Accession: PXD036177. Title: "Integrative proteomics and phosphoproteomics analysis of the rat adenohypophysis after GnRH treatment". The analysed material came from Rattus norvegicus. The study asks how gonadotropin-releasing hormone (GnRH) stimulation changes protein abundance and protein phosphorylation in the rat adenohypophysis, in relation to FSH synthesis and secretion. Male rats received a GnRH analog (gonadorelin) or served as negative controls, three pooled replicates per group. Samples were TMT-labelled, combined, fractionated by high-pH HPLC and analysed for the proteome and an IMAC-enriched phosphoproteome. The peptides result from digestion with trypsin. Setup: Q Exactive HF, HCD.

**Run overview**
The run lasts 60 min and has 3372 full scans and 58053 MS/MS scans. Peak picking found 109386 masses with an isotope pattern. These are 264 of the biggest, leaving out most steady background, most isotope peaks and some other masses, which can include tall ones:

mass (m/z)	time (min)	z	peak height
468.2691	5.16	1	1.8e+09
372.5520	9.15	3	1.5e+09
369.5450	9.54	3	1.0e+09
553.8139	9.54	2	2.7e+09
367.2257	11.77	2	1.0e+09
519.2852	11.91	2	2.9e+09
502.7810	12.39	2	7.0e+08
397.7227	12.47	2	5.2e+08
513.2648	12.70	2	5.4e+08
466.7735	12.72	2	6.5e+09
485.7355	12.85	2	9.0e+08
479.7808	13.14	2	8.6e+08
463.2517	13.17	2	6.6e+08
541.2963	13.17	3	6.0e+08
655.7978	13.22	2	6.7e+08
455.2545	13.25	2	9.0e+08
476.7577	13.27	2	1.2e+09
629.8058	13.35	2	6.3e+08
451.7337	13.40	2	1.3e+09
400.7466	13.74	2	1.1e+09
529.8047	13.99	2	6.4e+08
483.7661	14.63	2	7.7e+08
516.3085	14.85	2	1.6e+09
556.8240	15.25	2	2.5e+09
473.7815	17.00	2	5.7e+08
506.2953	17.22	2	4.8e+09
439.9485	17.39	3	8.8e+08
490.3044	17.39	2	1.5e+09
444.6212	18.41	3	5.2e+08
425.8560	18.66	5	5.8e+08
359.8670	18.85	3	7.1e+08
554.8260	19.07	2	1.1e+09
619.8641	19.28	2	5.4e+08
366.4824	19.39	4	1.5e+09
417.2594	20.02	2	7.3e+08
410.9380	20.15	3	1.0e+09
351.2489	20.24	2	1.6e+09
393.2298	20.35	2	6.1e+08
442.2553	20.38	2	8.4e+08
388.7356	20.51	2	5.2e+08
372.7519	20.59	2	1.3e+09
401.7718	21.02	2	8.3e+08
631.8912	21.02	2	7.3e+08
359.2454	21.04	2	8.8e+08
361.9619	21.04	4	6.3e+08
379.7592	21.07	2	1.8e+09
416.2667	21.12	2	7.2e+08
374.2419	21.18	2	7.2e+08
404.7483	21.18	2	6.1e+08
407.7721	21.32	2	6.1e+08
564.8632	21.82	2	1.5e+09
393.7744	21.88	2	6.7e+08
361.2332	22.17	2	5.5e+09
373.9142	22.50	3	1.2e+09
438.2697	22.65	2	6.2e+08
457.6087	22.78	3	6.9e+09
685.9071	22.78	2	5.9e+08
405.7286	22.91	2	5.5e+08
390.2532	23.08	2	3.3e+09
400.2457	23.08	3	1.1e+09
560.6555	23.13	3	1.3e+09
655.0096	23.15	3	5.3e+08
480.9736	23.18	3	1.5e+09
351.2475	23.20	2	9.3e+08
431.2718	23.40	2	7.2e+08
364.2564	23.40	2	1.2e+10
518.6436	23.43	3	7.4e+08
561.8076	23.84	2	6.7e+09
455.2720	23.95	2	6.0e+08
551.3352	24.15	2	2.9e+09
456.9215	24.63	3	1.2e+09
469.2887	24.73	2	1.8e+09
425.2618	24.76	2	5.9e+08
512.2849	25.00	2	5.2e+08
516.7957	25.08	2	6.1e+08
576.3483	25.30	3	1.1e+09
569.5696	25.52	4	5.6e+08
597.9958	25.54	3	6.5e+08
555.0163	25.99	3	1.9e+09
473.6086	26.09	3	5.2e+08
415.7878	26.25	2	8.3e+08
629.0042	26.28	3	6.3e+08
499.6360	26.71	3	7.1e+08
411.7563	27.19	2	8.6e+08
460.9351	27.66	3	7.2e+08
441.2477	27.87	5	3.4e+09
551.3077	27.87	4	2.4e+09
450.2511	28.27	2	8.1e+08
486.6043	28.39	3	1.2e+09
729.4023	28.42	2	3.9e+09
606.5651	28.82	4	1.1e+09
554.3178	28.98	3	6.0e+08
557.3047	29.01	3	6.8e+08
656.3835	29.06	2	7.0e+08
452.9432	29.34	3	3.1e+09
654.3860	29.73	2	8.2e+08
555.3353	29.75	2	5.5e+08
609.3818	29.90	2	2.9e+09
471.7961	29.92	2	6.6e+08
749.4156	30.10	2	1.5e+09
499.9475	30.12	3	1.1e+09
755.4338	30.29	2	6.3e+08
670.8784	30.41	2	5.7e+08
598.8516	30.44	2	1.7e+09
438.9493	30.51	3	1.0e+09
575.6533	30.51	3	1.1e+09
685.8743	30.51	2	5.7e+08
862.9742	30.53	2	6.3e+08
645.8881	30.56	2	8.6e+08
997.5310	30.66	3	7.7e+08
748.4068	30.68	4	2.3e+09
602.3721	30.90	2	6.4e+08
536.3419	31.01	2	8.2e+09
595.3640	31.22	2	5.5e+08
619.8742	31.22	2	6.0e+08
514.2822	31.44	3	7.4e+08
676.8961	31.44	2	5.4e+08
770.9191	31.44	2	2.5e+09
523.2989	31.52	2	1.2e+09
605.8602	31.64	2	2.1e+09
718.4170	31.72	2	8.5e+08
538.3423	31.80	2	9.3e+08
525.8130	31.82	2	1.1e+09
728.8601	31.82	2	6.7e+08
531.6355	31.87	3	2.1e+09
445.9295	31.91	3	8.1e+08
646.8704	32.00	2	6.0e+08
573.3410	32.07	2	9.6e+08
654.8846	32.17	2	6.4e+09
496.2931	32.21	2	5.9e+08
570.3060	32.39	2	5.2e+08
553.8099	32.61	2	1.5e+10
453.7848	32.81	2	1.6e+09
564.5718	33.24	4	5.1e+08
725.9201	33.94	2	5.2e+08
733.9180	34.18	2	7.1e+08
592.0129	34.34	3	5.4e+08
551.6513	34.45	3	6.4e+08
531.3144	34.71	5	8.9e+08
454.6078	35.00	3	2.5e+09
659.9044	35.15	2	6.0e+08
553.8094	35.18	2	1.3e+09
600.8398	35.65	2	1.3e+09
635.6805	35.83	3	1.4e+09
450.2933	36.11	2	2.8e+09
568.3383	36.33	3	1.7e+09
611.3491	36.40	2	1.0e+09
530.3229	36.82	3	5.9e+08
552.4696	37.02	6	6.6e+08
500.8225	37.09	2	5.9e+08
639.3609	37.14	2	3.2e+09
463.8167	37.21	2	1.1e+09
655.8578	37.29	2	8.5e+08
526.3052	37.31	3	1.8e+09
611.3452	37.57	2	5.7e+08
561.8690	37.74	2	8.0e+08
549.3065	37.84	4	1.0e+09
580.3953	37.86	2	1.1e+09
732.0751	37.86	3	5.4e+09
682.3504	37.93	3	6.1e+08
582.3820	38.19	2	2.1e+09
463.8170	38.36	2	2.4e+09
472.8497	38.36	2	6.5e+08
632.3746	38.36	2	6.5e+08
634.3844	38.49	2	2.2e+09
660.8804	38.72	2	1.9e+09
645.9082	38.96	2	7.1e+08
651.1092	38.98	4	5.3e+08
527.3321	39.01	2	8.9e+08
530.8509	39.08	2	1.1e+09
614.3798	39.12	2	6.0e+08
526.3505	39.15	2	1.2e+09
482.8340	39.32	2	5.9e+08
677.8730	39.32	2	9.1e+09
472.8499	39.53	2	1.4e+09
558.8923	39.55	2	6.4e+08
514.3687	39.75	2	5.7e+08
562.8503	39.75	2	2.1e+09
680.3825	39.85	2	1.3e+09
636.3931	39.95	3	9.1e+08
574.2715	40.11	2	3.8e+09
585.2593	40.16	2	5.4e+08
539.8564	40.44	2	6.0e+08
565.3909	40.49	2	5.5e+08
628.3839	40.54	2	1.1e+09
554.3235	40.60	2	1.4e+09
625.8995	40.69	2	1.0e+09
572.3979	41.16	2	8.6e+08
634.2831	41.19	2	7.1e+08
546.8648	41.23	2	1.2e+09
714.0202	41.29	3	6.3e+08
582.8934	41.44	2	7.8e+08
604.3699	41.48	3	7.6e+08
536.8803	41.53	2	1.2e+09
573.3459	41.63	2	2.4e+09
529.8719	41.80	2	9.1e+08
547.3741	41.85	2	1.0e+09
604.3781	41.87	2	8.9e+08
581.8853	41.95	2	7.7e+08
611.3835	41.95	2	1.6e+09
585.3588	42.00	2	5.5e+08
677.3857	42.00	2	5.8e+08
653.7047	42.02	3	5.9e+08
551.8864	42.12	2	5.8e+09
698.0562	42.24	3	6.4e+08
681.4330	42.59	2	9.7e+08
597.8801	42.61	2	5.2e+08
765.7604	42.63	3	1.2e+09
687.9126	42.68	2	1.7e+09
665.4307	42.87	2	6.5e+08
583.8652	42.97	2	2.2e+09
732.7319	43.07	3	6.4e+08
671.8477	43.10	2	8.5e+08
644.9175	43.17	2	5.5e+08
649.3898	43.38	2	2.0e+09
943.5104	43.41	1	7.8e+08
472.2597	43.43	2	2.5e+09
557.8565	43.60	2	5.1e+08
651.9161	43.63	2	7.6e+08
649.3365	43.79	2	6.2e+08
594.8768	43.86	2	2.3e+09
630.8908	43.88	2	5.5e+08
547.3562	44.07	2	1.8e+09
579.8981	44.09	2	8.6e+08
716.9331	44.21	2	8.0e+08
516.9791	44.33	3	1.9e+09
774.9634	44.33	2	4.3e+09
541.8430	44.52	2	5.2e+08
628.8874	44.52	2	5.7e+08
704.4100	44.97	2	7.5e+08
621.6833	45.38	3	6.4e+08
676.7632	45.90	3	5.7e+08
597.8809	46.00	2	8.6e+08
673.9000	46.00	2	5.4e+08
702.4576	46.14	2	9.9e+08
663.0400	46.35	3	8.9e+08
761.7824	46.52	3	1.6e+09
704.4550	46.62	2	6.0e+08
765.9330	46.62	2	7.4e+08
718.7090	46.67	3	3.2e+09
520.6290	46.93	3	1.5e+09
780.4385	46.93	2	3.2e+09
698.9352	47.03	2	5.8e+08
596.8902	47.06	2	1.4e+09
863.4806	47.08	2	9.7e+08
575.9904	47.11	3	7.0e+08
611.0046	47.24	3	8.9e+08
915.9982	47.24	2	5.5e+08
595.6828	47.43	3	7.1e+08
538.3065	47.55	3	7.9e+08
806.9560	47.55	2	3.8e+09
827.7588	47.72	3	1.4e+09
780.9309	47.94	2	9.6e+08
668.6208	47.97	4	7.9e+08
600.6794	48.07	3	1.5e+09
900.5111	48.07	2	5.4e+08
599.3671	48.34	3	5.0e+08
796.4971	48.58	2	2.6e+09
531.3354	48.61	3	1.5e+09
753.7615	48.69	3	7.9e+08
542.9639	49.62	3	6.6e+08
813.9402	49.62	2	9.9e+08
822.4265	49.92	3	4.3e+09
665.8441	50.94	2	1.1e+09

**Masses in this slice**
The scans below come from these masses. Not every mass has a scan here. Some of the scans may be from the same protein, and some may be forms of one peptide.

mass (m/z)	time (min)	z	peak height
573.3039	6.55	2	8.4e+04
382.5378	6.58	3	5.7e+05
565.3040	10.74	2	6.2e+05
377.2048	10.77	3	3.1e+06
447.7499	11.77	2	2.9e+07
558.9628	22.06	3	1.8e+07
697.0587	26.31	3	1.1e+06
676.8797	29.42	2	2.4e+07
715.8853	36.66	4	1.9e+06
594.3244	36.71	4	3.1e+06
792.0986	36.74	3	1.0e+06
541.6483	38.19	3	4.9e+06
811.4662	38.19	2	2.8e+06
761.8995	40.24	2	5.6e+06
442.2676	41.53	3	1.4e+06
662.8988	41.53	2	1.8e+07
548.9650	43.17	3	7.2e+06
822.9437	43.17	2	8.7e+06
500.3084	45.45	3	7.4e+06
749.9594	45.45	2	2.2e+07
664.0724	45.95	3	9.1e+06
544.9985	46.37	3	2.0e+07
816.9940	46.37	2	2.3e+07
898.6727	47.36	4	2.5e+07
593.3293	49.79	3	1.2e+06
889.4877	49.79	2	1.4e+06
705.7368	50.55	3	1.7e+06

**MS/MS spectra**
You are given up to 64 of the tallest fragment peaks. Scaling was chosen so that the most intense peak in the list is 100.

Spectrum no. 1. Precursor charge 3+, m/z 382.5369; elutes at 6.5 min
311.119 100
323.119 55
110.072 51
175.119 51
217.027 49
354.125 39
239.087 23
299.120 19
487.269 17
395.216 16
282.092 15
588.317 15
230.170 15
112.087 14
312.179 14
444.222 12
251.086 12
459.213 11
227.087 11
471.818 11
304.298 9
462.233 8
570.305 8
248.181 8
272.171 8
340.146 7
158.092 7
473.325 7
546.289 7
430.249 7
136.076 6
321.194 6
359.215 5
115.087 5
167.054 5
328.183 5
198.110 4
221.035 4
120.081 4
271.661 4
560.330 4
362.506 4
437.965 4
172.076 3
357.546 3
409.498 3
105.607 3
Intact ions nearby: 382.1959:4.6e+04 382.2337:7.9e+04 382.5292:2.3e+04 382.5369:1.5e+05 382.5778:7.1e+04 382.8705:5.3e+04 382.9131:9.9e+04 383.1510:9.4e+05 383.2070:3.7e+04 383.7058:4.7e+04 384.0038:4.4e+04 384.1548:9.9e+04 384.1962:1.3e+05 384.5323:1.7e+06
Ion assignments: y1 = 175.119; y2 = 312.179; y3 = 459.213; b1 = 359.215; b2 = 430.249; b3 = 487.269; b4 = 588.317; y1-NH3 = 158.092; y3-CH4SO = 395.216; b4-H2O = 570.305; imm(H) = 110.072; imm(R-NH3) = 112.087; tag ion = 230.170
Top candidate: (tmt)-EAGTVM(ox)HR
Est. probability: 0.99
Source protein: BBSome complex member BBS1 (Bbs1, A6HZ05)

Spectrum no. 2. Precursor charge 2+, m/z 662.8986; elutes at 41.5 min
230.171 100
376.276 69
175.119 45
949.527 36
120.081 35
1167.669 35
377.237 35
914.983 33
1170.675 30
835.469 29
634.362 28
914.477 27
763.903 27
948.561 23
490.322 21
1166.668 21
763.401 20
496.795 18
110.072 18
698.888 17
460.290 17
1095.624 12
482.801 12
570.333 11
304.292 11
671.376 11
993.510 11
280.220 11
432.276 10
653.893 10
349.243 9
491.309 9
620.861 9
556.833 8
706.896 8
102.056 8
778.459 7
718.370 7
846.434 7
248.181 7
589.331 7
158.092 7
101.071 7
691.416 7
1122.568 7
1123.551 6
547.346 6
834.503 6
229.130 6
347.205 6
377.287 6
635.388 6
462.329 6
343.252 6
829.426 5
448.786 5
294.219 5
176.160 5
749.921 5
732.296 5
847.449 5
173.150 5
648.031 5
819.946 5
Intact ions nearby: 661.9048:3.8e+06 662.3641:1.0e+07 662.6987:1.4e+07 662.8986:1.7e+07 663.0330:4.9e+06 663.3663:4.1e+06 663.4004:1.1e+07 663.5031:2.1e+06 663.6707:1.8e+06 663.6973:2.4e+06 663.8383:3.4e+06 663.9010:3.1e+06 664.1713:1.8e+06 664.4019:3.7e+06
Ion assignments: y1 = 376.276; y2 = 491.309; y4 = 691.416; y5 = 778.459; y6 = 835.469; y7 = 948.561; b1 = 377.237; b2 = 490.322; b3 = 547.346; b6 = 834.503; b7 = 949.527; a1 = 349.243; a2 = 462.329; parent-H2O(2+) = 653.893; imm(F) = 120.081; tag ion = 230.171
Top candidate: (tmt)-FLGSSLDK(tmt)
Est. probability: 0.99
Source protein: Insulin receptor substrate 4 (AABR07040887.1, A0ABK0LYC9)

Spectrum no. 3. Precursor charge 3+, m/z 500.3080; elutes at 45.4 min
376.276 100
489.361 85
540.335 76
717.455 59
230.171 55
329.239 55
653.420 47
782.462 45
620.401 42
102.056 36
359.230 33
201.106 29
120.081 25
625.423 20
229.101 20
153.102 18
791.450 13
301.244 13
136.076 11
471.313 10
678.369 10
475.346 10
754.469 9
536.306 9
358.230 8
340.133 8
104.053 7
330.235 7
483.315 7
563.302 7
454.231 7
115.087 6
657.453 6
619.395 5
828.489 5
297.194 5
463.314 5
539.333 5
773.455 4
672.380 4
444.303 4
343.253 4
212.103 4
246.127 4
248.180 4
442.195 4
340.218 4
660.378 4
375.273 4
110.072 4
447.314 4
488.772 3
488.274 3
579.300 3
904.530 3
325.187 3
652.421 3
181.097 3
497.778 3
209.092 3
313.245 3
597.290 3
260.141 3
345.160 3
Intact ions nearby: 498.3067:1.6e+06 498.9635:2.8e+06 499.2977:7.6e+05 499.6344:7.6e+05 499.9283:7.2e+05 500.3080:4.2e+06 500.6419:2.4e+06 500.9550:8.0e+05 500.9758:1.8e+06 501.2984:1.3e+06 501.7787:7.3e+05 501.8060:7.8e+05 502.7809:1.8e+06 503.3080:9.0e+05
Ion assignments: y1 = 376.276; y2 = 489.361; y3 = 620.401; y4 = 717.455; y4(2+) = 359.230; b1 = 329.239; b3 = 483.315; b4 = 540.335; b5 = 653.420; b6 = 782.462; y5-H2O = 828.489; a1 = 301.244; a5 = 625.423; a6 = 754.469; internal-PM-CO = 201.106; internal-PGG = 212.103; internal-PM = 229.101; internal-PGGI = 325.187; internal-PGGIE = 454.231; imm(E) = 102.056; imm(M) = 104.053; tag ion = 230.171
Top candidate: (tmt)-VPGGIEPMLK(tmt)
Est. probability: 0.99
Source protein: Cullin-5 (Cul5, Q9JJ31)

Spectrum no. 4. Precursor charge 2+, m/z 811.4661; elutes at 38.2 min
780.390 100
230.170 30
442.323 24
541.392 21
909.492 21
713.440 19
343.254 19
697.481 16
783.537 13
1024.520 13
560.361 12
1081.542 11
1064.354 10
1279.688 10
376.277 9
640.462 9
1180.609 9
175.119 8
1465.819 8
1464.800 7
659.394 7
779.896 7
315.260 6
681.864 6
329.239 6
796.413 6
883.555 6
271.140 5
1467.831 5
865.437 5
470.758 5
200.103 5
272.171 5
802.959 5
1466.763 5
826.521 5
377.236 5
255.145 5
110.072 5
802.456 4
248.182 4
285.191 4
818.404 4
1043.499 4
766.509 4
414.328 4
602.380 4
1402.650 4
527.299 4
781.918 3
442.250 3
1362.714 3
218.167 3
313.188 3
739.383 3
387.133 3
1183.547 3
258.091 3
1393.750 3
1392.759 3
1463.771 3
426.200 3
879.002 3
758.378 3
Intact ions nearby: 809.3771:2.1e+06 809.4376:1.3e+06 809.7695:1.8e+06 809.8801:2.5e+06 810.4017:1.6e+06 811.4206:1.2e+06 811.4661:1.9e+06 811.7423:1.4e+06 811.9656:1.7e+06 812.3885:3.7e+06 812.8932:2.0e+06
Ion assignments: y1 = 175.119; y2 = 272.171; y7 = 739.383; y8 = 796.413; y9 = 909.492; y10 = 1024.520; y11 = 1081.542; y12 = 1180.609; y13 = 1279.688; b1 = 343.254; b2 = 442.323; b3 = 541.392; b5 = 713.440; b6 = 826.521; b7 = 883.555; y2-NH3 = 255.145; a1 = 315.260; a2 = 414.328; parent-H2O(2+) = 802.456; parent-NH3(2+) = 802.959; tag ion = 230.170
Top candidate: (tmt)-LVVGDLGPGGQQPR
Est. probability: 0.99
Source protein: BBSome complex member BBS1 (Bbs1, A6HZ05)

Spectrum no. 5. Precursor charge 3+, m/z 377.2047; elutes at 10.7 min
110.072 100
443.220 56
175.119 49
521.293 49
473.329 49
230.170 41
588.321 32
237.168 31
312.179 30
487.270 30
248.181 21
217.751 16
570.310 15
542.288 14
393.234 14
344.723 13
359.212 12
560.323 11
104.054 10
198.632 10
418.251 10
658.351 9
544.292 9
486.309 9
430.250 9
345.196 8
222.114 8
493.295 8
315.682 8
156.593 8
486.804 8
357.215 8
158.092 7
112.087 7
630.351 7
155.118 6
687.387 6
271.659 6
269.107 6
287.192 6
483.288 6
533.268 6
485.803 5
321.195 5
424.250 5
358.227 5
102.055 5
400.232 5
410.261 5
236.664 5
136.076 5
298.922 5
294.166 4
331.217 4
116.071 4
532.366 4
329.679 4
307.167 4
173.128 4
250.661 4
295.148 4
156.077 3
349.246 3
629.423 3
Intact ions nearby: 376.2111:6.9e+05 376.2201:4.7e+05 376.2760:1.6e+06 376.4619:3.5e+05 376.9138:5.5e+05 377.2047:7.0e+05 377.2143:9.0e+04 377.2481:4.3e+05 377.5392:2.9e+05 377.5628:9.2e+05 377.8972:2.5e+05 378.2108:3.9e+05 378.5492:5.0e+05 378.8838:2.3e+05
Relative to scan 1, this peptide measures about 16.00 Da lighter. The peaks in common include scan 1's b1, b2, b3, b4, y1 and y2. Moved by the same mass: scan 1's y3 to 443.220.
Ion assignments: y1 = 175.119; y2 = 312.179; y2(2+) = 156.593; y3 = 443.220; y3(2+) = 222.114; y4 = 542.288; b1 = 359.212; b2 = 430.250; b3 = 487.270; b4 = 588.321; b5 = 687.387; y1-NH3 = 158.092; y2-H2O = 294.166; y2-NH3 = 295.148; b4-H2O = 570.310; a1 = 331.217; a4 = 560.323; internal-MH = 269.107; imm(E) = 102.055; imm(M) = 104.054; imm(H) = 110.072; imm(R-NH3) = 112.087; tag ion = 230.170
Top candidate: (tmt)-EAGTVMHR
Est. probability: 0.99
Source protein: BBSome complex member BBS1 (Bbs1, A6HZ05)

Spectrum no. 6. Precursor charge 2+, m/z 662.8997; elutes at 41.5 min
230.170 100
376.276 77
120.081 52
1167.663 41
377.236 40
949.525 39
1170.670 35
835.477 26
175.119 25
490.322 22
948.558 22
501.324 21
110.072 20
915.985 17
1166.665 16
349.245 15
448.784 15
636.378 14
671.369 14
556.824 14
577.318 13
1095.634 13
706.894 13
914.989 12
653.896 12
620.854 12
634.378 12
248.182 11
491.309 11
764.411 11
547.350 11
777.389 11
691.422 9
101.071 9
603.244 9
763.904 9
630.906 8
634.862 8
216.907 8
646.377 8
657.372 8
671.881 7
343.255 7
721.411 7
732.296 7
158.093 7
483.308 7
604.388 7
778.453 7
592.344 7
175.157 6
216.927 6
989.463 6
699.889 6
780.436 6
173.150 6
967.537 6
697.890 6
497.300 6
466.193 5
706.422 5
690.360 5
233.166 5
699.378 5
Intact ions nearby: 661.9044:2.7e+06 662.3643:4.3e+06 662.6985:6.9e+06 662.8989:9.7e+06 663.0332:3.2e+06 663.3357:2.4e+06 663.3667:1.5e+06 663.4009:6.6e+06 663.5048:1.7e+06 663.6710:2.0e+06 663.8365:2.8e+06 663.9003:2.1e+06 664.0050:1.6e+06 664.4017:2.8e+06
Same precursor as scan 2 and at about the same time. The peaks in common include that scan's b3, b7, y1, y2, y4, y5, y6 and y7.
Ion assignments: y1 = 376.276; y2 = 491.309; y3 = 604.388; y4 = 691.422; y5 = 778.453; y6 = 835.477; y7 = 948.558; b1 = 377.236; b2 = 490.322; b3 = 547.350; b4 = 634.378; b5 = 721.411; b7 = 949.525; a1 = 349.245; parent-H2O(2+) = 653.896; imm(F) = 120.081; tag ion = 230.170
Top candidate: (tmt)-FLGSSLDK(tmt)
Est. probability: 0.99
Source protein: Insulin receptor substrate 4 (AABR07040887.1, A0ABK0LYC9)

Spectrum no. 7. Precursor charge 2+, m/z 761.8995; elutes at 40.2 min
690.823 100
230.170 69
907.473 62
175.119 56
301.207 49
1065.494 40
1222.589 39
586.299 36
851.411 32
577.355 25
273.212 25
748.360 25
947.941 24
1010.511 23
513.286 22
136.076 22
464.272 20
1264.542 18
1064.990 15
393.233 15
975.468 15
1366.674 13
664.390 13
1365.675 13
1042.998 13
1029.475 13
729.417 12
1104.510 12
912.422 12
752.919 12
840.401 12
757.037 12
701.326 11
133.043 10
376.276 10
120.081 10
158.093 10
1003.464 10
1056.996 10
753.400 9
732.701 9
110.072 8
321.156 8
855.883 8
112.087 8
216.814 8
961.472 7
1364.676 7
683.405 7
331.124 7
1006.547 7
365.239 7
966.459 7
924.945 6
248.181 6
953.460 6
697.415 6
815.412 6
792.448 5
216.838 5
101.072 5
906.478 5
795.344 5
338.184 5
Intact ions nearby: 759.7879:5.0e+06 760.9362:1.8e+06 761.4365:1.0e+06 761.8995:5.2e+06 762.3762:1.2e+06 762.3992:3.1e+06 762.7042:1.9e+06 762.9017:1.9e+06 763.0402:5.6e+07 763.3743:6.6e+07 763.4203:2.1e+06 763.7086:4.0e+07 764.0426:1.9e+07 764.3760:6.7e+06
Ion assignments: y1 = 175.119; y7 = 840.401; y9 = 1010.511; y11 = 1222.589; b1 = 301.207; b3 = 513.286; y1-NH3 = 158.093; a1 = 273.212; imm(R-NH3) = 112.087; imm(F) = 120.081; imm(C(cam)) = 133.043; tag ion = 230.170
Top candidate: (tmt)-APDAVTSLC(cam)FGR
Est. probability: 0.90
Source protein: BBSome complex member BBS1 (Bbs1, A6HZ05)

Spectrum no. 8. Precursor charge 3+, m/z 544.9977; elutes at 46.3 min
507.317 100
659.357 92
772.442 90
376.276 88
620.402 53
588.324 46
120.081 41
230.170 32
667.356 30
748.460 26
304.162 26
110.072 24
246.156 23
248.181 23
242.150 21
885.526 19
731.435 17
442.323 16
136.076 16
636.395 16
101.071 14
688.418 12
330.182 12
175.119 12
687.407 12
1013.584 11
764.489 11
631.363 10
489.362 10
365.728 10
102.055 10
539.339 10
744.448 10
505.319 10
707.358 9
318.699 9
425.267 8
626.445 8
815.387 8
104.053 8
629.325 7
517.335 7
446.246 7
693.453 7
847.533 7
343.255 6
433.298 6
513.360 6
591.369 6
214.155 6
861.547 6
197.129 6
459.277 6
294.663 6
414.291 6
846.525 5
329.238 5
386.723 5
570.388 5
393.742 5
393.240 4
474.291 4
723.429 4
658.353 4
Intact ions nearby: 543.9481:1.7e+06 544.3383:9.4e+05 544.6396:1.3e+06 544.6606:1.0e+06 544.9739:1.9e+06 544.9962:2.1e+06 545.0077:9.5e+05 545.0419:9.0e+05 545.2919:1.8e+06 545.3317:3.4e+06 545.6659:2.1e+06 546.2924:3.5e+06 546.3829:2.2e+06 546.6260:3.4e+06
Ion assignments: y1 = 376.276; y2 = 507.317; y3 = 620.402; y4 = 748.460; y5 = 861.547; b2 = 459.277; b3 = 588.324; b4 = 659.357; b5 = 772.442; b6 = 885.526; b7 = 1013.584; y4-NH3 = 731.435; a4 = 631.363; a5 = 744.448; internal-IQ-CO = 214.155; internal-IQ = 242.150; imm(Q) = 101.071; imm(E) = 102.055; imm(M) = 104.053; tag ion = 230.170
Top candidate: (tmt)-TQEAIIQIMK(tmt)
Est. probability: 0.99
Source protein: Cullin-5 (Cul5, Q9JJ31)

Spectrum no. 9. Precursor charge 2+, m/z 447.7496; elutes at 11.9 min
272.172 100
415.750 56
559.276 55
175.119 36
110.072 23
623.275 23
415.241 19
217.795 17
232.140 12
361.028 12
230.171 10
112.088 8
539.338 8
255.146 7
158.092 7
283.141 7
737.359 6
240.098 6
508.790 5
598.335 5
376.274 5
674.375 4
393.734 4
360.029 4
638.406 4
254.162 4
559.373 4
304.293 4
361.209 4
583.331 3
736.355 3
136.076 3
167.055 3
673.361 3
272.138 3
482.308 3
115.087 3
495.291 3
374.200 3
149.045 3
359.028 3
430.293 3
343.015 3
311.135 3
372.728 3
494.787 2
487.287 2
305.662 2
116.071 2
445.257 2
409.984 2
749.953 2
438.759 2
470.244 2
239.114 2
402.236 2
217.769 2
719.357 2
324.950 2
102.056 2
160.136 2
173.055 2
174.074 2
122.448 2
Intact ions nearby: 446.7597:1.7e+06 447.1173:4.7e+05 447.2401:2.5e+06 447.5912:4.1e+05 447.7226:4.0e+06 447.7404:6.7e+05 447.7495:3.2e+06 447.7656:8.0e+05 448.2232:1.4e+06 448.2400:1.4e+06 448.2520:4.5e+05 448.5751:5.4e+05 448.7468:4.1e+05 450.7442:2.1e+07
Ion assignments: none made
Top candidate: unassigned

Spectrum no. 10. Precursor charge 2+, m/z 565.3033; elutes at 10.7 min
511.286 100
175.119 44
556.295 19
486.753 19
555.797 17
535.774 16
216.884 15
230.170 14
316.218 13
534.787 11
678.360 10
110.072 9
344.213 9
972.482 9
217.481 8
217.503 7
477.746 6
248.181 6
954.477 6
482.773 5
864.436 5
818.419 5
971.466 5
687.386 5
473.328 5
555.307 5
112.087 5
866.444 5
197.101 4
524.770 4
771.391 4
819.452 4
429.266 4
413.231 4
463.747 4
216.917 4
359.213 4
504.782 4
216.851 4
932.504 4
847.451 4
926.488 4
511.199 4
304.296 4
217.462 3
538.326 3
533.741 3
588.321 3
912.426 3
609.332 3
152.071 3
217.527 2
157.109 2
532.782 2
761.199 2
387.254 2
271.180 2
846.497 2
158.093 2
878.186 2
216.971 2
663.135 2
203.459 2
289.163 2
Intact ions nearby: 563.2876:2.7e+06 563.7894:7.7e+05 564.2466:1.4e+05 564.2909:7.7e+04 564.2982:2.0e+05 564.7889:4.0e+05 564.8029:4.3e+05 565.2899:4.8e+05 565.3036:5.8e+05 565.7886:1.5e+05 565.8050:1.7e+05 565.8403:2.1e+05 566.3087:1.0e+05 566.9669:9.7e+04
The same neutral mass as scan 5, at another charge and at about the same time. The peaks in common include scan 5's b1, b4, b5 and y1.
Ion assignments: y1 = 175.119; y7 = 771.391; b1 = 359.213; b4 = 588.321; b5 = 687.386; b6 = 818.419; y1-H2O = 157.109; y1-NH3 = 158.093; parent-H2O(2+) = 556.295; imm(H) = 110.072; imm(R-NH3) = 112.087; tag ion = 230.170
Top candidate: (tmt)-EAGTVMHR
Est. probability: 0.95
Source protein: BBSome complex member BBS1 (Bbs1, A6HZ05)

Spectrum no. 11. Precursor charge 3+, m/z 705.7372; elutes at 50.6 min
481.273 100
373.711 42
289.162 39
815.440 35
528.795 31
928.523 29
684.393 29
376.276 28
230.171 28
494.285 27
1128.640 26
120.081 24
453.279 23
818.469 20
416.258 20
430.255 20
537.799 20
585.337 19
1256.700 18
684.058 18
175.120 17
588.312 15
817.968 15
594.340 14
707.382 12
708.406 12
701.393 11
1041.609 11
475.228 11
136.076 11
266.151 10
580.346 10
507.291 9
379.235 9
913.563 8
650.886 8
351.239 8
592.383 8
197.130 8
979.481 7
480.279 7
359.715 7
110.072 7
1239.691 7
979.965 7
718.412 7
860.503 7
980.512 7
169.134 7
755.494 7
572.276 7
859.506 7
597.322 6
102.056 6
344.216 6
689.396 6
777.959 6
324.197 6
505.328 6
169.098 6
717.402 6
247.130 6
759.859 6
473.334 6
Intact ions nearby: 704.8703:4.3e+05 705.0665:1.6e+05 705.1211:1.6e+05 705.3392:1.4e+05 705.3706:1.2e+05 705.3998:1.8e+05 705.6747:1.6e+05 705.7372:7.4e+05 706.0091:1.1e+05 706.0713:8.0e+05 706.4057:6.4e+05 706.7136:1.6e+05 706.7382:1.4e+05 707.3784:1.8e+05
Ion assignments: y1 = 175.120; y2 = 289.162; y4 = 475.228; y5 = 588.312; y6 = 701.393; y7 = 815.440; y8 = 928.523; y9 = 1041.609; y10 = 1128.640; y11 = 1256.700; y15(2+) = 817.968; b2 = 344.216; b3 = 481.273; b6(2+) = 373.711; b7 = 859.506; b7(2+) = 430.255; b8(2+) = 494.285; b9(2+) = 537.799; b10(2+) = 594.340; b11(2+) = 650.886; b9-H2O(2+) = 528.795; b10-H2O(2+) = 585.337; a3 = 453.279; internal-PA = 169.098; internal-PPA = 266.151; internal-PPAI = 379.235; internal-PPAIQ = 507.291; imm(H) = 110.072; tag ion = 230.171; y15(2+) M+1 = 818.469; b7 M+1 = 860.503
Top candidate: (tmt)-GGHPPAIQSLINLLADNR
Est. probability: 0.99
Source protein: Nuclear receptor coactivator 5 (Ncoa5, A0A8I6AHM9)

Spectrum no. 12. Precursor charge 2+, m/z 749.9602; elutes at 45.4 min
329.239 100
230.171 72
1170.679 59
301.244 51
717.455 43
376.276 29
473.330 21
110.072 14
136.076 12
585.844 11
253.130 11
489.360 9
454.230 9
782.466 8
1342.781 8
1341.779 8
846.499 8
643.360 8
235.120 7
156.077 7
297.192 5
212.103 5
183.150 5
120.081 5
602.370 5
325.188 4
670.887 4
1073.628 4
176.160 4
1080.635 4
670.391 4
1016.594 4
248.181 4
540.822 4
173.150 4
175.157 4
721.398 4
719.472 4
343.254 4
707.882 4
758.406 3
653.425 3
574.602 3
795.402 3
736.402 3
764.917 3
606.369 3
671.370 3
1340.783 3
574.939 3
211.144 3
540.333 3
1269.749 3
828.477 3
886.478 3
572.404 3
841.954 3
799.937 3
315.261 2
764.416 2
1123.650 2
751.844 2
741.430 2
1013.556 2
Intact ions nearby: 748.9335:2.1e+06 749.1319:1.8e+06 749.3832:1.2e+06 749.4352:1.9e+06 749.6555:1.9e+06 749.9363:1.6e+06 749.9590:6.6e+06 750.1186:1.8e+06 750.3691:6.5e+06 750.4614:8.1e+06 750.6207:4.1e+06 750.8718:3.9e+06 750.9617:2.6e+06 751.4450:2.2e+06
Same neutral mass as scan 3, at another charge and at about the same time. Shared peaks include scan 3's b1, b4, b5, b6, y1, y2 and y4.
Ion assignments: y1 = 376.276; y2 = 489.360; y4 = 717.455; y5 = 846.499; y7 = 1016.594; y8 = 1073.628; y9 = 1170.679; y9(2+) = 585.844; b1 = 329.239; b4 = 540.333; b5 = 653.425; b6 = 782.466; b9 = 1123.650; y5-H2O = 828.477; a1 = 301.244; internal-PGG = 212.103; internal-PGGI = 325.188; internal-PGGIE = 454.230; tag ion = 230.171
Top candidate: (tmt)-VPGGIEPMLK(tmt)
Est. probability: 0.99
Source protein: Cullin-5 (Cul5, Q9JJ31)

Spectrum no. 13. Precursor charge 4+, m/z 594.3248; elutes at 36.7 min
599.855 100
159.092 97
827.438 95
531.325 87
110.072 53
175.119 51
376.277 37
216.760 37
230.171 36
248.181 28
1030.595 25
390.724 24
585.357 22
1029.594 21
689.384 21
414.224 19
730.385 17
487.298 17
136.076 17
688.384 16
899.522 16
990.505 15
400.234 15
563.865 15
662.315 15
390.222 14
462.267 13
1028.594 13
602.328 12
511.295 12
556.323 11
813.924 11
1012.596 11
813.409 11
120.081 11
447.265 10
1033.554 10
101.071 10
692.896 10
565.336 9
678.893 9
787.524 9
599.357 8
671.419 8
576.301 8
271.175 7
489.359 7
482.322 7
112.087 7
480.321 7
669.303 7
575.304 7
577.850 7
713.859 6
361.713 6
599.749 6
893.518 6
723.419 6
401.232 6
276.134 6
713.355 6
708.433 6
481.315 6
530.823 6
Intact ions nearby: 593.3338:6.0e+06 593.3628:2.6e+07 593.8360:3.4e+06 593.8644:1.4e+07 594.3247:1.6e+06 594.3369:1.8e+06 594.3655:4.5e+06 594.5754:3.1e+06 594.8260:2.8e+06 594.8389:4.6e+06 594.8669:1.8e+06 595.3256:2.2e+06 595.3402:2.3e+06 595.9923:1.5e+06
Ion assignments: y1 = 175.119; y4 = 487.298; y5 = 602.328; y6 = 730.385; y7 = 827.438; y7(2+) = 414.224; y8 = 990.505; b5(2+) = 531.325; b6(2+) = 599.855; b6(3+) = 400.234; b7(2+) = 692.896; b7(3+) = 462.267; y6-NH3 = 713.355; imm(Q) = 101.071; imm(H) = 110.072; imm(R-NH3) = 112.087; imm(Y) = 136.076; imm(W) = 159.092; tag ion = 230.171
Top candidate: (tmt)-YK(tmt)VPDHWYPQDLQAR
Est. probability: 0.99
Source protein: Glutathione S-transferase theta-1 (Gstt1, Q01579)

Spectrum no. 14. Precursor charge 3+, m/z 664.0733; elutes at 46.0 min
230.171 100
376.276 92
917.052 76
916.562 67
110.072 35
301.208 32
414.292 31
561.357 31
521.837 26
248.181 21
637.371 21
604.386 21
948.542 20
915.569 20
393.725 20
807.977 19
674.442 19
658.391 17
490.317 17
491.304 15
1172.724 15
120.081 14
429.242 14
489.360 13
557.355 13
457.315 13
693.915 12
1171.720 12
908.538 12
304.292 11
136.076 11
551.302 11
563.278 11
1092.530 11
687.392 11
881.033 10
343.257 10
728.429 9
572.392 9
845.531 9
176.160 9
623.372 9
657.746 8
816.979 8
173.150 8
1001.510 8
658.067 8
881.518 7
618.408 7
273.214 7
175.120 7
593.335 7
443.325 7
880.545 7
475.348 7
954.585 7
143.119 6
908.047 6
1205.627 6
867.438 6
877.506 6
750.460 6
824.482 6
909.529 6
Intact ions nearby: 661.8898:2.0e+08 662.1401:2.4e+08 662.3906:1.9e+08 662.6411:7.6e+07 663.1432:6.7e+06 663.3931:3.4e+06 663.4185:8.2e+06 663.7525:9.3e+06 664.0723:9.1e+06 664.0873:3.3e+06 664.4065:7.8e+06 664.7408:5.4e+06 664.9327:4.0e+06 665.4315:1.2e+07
Ion assignments: y1 = 376.276; y2 = 491.304; y3 = 604.386; y5 = 877.506; y6 = 948.542; y10(2+) = 824.482; b1 = 343.257; b4(2+) = 457.315; b5(2+) = 521.837; b6(2+) = 557.355; b7(2+) = 637.371; b8(2+) = 693.915; b9(2+) = 750.460; b10(2+) = 807.977; parent-H2O(3+) = 658.067; parent-NH3(3+) = 658.391; tag ion = 230.171
Top candidate: (tmt)-LNK(tmt)VEAC(cam)LLDK(tmt)
Est. probability: 0.99
Source protein: Gamma-interferon-inducible lysosomal thiol reductase (Ifi30, Q499T2)

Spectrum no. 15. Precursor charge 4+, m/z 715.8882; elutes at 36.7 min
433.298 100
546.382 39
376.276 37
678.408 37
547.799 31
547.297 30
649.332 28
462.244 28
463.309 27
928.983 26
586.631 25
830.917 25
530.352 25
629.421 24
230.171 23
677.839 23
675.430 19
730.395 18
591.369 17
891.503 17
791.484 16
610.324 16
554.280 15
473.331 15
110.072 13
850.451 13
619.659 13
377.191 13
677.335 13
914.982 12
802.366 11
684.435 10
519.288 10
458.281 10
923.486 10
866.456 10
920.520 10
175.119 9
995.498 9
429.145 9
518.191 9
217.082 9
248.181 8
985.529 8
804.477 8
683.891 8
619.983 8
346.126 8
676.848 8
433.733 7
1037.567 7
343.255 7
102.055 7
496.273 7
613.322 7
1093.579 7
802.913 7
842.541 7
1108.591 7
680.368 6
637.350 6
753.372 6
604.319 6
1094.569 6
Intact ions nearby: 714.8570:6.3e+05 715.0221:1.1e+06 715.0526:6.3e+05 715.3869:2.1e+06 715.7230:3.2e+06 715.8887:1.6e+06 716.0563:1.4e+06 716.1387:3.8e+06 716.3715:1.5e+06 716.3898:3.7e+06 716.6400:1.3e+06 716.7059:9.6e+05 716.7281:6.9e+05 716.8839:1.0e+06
Ion assignments: y1 = 376.276; y2 = 433.298; y3 = 546.382; y4 = 675.430; y5 = 804.477; y6 = 891.503; b1 = 343.255; b5 = 730.395; b8 = 1037.567; b8(2+) = 519.288; b10(2+) = 637.350; b14(2+) = 830.917; b14(3+) = 554.280; b15(3+) = 586.631; b16(2+) = 928.983; b16(3+) = 619.659; b17(2+) = 985.529; b19(2+) = 1093.579; internal-SEE = 346.126; imm(E) = 102.055; imm(H) = 110.072; tag ion = 230.171
Top candidate: (tmt)-LSNADIHGVHSENGPVLSEELGK(tmt)
Est. probability: 0.99
Source protein: ubiquitinyl hydrolase 1 (Otud4, A0ABK0LA32)
Another precursor seems to contribute: (tmt)-EHQELGLGMELSQSK(tmt) [z=3] - y2 = 463.309; b2 = 496.273; y3 = 591.369; b4 = 753.372; y5 = 791.484; b5 = 866.456; b6 = 923.486; y8 = 1108.591

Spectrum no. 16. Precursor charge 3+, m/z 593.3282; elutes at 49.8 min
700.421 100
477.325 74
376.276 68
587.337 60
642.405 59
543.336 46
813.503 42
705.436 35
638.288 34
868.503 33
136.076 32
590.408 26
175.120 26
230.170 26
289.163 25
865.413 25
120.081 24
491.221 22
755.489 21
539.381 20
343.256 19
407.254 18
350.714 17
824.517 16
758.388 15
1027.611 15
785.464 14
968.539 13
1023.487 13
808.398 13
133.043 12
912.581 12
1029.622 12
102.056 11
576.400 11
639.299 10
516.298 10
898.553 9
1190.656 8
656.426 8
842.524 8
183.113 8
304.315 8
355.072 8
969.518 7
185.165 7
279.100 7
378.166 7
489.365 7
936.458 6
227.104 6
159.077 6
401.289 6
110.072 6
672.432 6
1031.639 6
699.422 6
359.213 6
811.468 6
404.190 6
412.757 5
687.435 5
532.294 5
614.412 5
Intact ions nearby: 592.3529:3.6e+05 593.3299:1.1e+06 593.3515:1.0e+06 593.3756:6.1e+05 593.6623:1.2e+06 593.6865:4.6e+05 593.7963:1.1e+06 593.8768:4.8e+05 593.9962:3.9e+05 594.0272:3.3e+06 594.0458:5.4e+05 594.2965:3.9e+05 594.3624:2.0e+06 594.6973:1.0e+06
Ion assignments: y1 = 175.120; y3 = 289.163; y4 = 404.190; y5 = 491.221; y6 = 638.288; y8 = 808.398; y9 = 865.413; y10 = 936.458; y11 = 1023.487; b3 = 543.336; b4 = 642.405; b5 = 755.489; b6 = 842.524; b9 = 1027.611; b6-H2O = 824.517; a4 = 614.412; imm(E) = 102.056; imm(F) = 120.081; tag ion = 230.170
Top candidate: (tmt)-ALEVLSAGGLFSDGGR
Est. probability: 0.98
Source protein: Fatty-acid amide hydrolase 1 (Faah, P97612)

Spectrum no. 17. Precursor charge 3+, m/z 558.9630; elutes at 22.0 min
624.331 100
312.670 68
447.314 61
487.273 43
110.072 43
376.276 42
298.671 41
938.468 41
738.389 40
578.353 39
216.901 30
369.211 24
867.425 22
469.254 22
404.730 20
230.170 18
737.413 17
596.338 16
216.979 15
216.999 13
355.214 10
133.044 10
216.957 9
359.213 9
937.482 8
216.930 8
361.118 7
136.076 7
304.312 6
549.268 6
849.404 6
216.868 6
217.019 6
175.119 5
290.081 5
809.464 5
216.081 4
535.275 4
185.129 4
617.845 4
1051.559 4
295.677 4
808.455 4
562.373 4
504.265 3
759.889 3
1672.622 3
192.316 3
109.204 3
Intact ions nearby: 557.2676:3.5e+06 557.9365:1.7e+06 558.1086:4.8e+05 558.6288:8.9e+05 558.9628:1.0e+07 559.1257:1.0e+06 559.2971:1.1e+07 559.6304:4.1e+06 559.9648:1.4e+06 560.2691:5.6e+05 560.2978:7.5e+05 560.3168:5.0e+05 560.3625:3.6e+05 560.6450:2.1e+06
Ion assignments: y1 = 376.276; y2 = 447.314; y3 = 578.353; y4 = 738.389; y5 = 867.425; y6 = 938.468; y7 = 1051.559; b1 = 359.213; b2 = 487.273; b3 = 624.331; b3(2+) = 312.670; b4 = 737.413; b4(2+) = 369.211; b5 = 808.455; b5(2+) = 404.730; b6(2+) = 469.254; b7(2+) = 549.268; a3 = 596.338; internal-IA = 185.129; internal-EC(cam) = 290.081; internal-AEC(cam) = 361.118; imm(H) = 110.072; imm(C(cam)) = 133.044; tag ion = 230.170
Top candidate: (tmt)-EQHIAEC(cam)MAK(tmt)
Est. probability: 0.99
Source protein: Large ribosomal subunit protein mL64 (Gadd45gip1, Q5XJW2)

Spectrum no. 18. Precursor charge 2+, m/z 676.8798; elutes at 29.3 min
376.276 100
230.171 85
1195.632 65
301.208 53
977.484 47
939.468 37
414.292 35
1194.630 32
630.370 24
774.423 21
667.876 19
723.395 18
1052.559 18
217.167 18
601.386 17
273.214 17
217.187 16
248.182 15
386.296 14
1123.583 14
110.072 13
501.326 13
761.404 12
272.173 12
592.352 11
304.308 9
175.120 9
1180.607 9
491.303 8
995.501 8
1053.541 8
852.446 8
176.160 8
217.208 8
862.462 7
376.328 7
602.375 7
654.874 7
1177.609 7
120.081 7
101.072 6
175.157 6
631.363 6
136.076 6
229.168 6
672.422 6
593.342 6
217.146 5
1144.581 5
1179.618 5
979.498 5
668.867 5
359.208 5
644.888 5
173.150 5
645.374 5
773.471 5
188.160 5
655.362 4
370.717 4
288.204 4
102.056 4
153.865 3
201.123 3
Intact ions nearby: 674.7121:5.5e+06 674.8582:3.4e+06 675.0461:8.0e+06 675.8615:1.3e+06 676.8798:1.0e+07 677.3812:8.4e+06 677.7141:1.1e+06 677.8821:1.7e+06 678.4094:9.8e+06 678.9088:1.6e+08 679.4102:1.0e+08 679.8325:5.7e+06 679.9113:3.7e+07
Ion assignments: y1 = 376.276; y2 = 491.303; y4 = 723.395; y5 = 852.446; y6 = 939.468; y7 = 1052.559; b1 = 301.208; b2 = 414.292; b3 = 501.326; b4 = 630.370; b6 = 862.462; b7 = 977.484; a1 = 273.214; a2 = 386.296; a4 = 602.375; parent-H2O(2+) = 667.876; internal-LS = 201.123; imm(E) = 102.056; tag ion = 230.171
Top candidate: (tmt)-ALSETMDK(tmt)
Est. probability: 0.35
Not ruled out: (tmt)-ASLETMDK(tmt), probability 0.35

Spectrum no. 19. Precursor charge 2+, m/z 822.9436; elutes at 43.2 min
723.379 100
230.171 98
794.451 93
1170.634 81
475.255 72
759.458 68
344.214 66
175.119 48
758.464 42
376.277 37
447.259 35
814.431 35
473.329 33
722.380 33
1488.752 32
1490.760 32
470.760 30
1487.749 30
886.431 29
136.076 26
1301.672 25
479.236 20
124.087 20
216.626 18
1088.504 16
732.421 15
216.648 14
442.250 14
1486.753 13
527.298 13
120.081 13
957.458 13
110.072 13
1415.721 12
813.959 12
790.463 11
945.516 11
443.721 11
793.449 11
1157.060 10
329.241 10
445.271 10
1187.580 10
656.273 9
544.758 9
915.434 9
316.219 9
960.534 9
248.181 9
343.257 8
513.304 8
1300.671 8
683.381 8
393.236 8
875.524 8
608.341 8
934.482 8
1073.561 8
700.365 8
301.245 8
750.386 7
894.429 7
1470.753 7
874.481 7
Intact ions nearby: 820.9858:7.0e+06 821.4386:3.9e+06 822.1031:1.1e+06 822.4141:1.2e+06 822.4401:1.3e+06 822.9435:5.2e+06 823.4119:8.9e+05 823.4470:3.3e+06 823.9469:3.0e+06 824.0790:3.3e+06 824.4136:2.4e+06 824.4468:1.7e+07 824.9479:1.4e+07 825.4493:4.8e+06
Ion assignments: y1 = 175.119; y7 = 759.458; y8 = 874.481; y9 = 945.516; y10 = 1073.561; y11 = 1170.634; y12 = 1301.672; b1 = 344.214; b2 = 475.255; b4 = 700.365; b6 = 886.431; b7 = 957.458; b8 = 1088.504; b9 = 1187.580; b10 = 1300.671; b12 = 1470.753; a1 = 316.219; a2 = 447.259; parent-NH3(2+) = 814.431; tag ion = 230.171
Top candidate: (tmt)-NMPQADAMVLVAR
Est. probability: 0.99
Source protein: Nuclear receptor coactivator 5 (Ncoa5, A0A8I6AHM9)

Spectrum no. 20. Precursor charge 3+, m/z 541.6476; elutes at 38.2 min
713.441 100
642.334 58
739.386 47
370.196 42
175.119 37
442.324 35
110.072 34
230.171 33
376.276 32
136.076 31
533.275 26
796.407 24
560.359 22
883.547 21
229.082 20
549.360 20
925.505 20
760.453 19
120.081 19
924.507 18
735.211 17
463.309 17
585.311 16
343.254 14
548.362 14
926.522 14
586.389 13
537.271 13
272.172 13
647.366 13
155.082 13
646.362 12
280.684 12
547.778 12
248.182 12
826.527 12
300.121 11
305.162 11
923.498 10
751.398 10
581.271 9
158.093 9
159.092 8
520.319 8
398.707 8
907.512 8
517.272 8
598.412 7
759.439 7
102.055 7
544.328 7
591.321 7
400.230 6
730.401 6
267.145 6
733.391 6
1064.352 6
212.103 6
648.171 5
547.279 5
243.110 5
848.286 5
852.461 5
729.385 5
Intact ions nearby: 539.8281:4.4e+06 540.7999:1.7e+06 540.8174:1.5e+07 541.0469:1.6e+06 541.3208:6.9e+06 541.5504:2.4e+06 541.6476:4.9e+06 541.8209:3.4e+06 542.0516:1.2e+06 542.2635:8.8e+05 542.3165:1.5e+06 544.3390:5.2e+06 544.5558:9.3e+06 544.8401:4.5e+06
Ion assignments: y1 = 175.119; y2 = 272.172; y3 = 400.230; y5 = 585.311; y6 = 642.334; y7 = 739.386; y7(2+) = 370.196; y8 = 796.407; y8(2+) = 398.707; b1 = 343.254; b2 = 442.324; b4 = 598.412; b5 = 713.441; b6 = 826.527; b7 = 883.547; y1-NH3 = 158.093; internal-GP = 155.082; internal-GPG = 212.103; internal-GGQ = 243.110; tag ion = 230.171
Top candidate: (tmt)-LVVGDLGPGGQQPR via the M+1 peak
Est. probability: 0.99
Source protein: BBSome complex member BBS1 (Bbs1, A6HZ05)

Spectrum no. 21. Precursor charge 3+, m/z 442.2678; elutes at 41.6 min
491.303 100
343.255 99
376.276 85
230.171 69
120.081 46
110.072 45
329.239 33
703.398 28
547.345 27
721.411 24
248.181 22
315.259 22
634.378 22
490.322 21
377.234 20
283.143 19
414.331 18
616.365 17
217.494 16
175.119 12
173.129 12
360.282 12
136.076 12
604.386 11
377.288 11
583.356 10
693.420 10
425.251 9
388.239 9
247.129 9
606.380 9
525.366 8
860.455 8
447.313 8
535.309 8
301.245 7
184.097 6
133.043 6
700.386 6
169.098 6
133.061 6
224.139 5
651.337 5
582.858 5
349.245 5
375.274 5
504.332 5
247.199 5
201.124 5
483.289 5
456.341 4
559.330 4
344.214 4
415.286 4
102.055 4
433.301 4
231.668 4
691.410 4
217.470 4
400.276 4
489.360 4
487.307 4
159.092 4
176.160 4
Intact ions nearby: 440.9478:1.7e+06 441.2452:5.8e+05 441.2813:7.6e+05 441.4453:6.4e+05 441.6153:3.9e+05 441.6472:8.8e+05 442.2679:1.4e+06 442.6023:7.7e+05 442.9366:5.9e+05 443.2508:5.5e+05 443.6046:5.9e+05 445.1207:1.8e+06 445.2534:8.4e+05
The same neutral mass as scan 2, at another charge and at about the same time. Shared peaks include that scan's b1, b2, b3, y1 and y2.
Ion assignments: y1 = 376.276; y2 = 491.303; y3 = 604.386; b1 = 377.234; b2 = 490.322; b3 = 547.345; b4 = 634.378; b5 = 721.411; b4-H2O = 616.365; b5-H2O = 703.398; a1 = 349.245; a4 = 606.380; imm(F) = 120.081; tag ion = 230.171
Top candidate: (tmt)-FLGSSLDK(tmt)
Est. probability: 0.99
Source protein: Insulin receptor substrate 4 (AABR07040887.1, A0ABK0LYC9)

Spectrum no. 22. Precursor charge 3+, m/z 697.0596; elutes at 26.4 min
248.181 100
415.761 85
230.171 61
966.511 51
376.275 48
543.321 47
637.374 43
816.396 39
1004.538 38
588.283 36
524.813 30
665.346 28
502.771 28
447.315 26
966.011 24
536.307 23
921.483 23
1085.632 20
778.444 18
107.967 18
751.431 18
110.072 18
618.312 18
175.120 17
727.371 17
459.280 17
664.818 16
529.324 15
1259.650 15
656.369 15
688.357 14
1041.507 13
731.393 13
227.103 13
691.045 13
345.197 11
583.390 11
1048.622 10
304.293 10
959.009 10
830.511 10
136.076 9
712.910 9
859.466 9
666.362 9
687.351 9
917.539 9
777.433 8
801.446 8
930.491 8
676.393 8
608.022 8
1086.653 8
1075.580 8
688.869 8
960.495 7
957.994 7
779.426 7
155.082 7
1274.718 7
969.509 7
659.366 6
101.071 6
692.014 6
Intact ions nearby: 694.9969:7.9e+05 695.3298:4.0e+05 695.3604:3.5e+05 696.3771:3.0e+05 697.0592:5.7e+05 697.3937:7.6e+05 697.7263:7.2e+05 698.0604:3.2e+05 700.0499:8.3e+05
Ion assignments: y1 = 376.275; y2 = 536.307; y3 = 665.346; y4 = 778.444; y6 = 1004.538; y6(2+) = 502.771; y7 = 1075.580; y9 = 1259.650; b3 = 830.511; b3(2+) = 415.761; b4 = 917.539; b4(2+) = 459.280; b6 = 1085.632; b6(2+) = 543.321; b8(2+) = 656.369; b9(2+) = 712.910; b10(2+) = 777.433; parent-H2O(3+) = 691.045; imm(Q) = 101.071; tag ion = 230.171
Top candidate: (tmt)-K(tmt)QDSPAPELEC(cam)K(tmt)
Est. probability: 0.99
Source protein: EF-hand domain containing 1 (Efhc1, A0ABK0LLR5)

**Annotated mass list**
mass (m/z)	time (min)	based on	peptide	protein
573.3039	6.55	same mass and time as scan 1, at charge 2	(tmt)-EAGTVM(ox)HR	Bbs1
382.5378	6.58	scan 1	(tmt)-EAGTVM(ox)HR	Bbs1
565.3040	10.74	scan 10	(tmt)-EAGTVMHR	Bbs1
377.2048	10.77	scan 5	(tmt)-EAGTVMHR	Bbs1
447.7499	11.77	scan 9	unassigned	-
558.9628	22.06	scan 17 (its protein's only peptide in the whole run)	(tmt)-EQHIAEC(cam)MAK(tmt)	Gadd45gip1 (rests on one peptide)
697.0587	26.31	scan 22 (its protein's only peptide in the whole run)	(tmt)-K(tmt)QDSPAPELEC(cam)K(tmt)	Efhc1 (rests on one peptide)
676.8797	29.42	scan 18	(tmt)-ALSETMDK(tmt) (only a guess)	-
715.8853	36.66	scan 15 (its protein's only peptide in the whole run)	(tmt)-LSNADIHGVHSENGPVLSEELGK(tmt)	Otud4 (rests on one peptide)
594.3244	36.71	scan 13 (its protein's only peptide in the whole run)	(tmt)-YK(tmt)VPDHWYPQDLQAR	Gstt1 (rests on one peptide)
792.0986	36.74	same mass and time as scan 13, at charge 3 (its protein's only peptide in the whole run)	(tmt)-YK(tmt)VPDHWYPQDLQAR	Gstt1 (rests on one peptide)
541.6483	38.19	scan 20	(tmt)-LVVGDLGPGGQQPR via the M+1 peak	Bbs1
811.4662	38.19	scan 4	(tmt)-LVVGDLGPGGQQPR	Bbs1
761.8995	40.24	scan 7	(tmt)-APDAVTSLC(cam)FGR	Bbs1
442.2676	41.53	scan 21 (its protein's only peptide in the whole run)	(tmt)-FLGSSLDK(tmt)	Insulin receptor substrate 4 (A0ABK0LYC9) (rests on one peptide)
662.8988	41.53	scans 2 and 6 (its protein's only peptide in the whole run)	(tmt)-FLGSSLDK(tmt)	Insulin receptor substrate 4 (A0ABK0LYC9) (rests on one peptide)
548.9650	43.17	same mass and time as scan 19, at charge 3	(tmt)-NMPQADAMVLVAR	Ncoa5
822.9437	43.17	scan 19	(tmt)-NMPQADAMVLVAR	Ncoa5
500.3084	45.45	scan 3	(tmt)-VPGGIEPMLK(tmt)	Cul5
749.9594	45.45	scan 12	(tmt)-VPGGIEPMLK(tmt)	Cul5
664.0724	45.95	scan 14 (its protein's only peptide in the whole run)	(tmt)-LNK(tmt)VEAC(cam)LLDK(tmt)	Ifi30 (rests on one peptide)
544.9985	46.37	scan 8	(tmt)-TQEAIIQIMK(tmt)	Cul5
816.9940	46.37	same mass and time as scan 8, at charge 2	(tmt)-TQEAIIQIMK(tmt)	Cul5
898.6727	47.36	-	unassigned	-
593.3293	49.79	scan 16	(tmt)-ALEVLSAGGLFSDGGR	Faah
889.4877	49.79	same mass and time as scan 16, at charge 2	(tmt)-ALEVLSAGGLFSDGGR	Faah
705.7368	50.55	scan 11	(tmt)-GGHPPAIQSLINLLADNR	Ncoa5

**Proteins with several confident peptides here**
- Scans 1, 4, 5, 7, 10 and 20: 3 peptides of BBSome complex member BBS1 (Bbs1, A6HZ05). These scans cover residues 55-68, 370-381 and 444-451 of its 594 residues.
- Scans 3, 8 and 12: 2 peptides of Cullin-5 (Cul5, Q9JJ31). These scans cover residues 303-312 and 715-724 of its 780 residues.
- Scans 11 and 19: 2 peptides of Nuclear receptor coactivator 5 (Ncoa5, A0A8I6AHM9). These scans cover residues 287-299 and 343-360 of its 586 residues.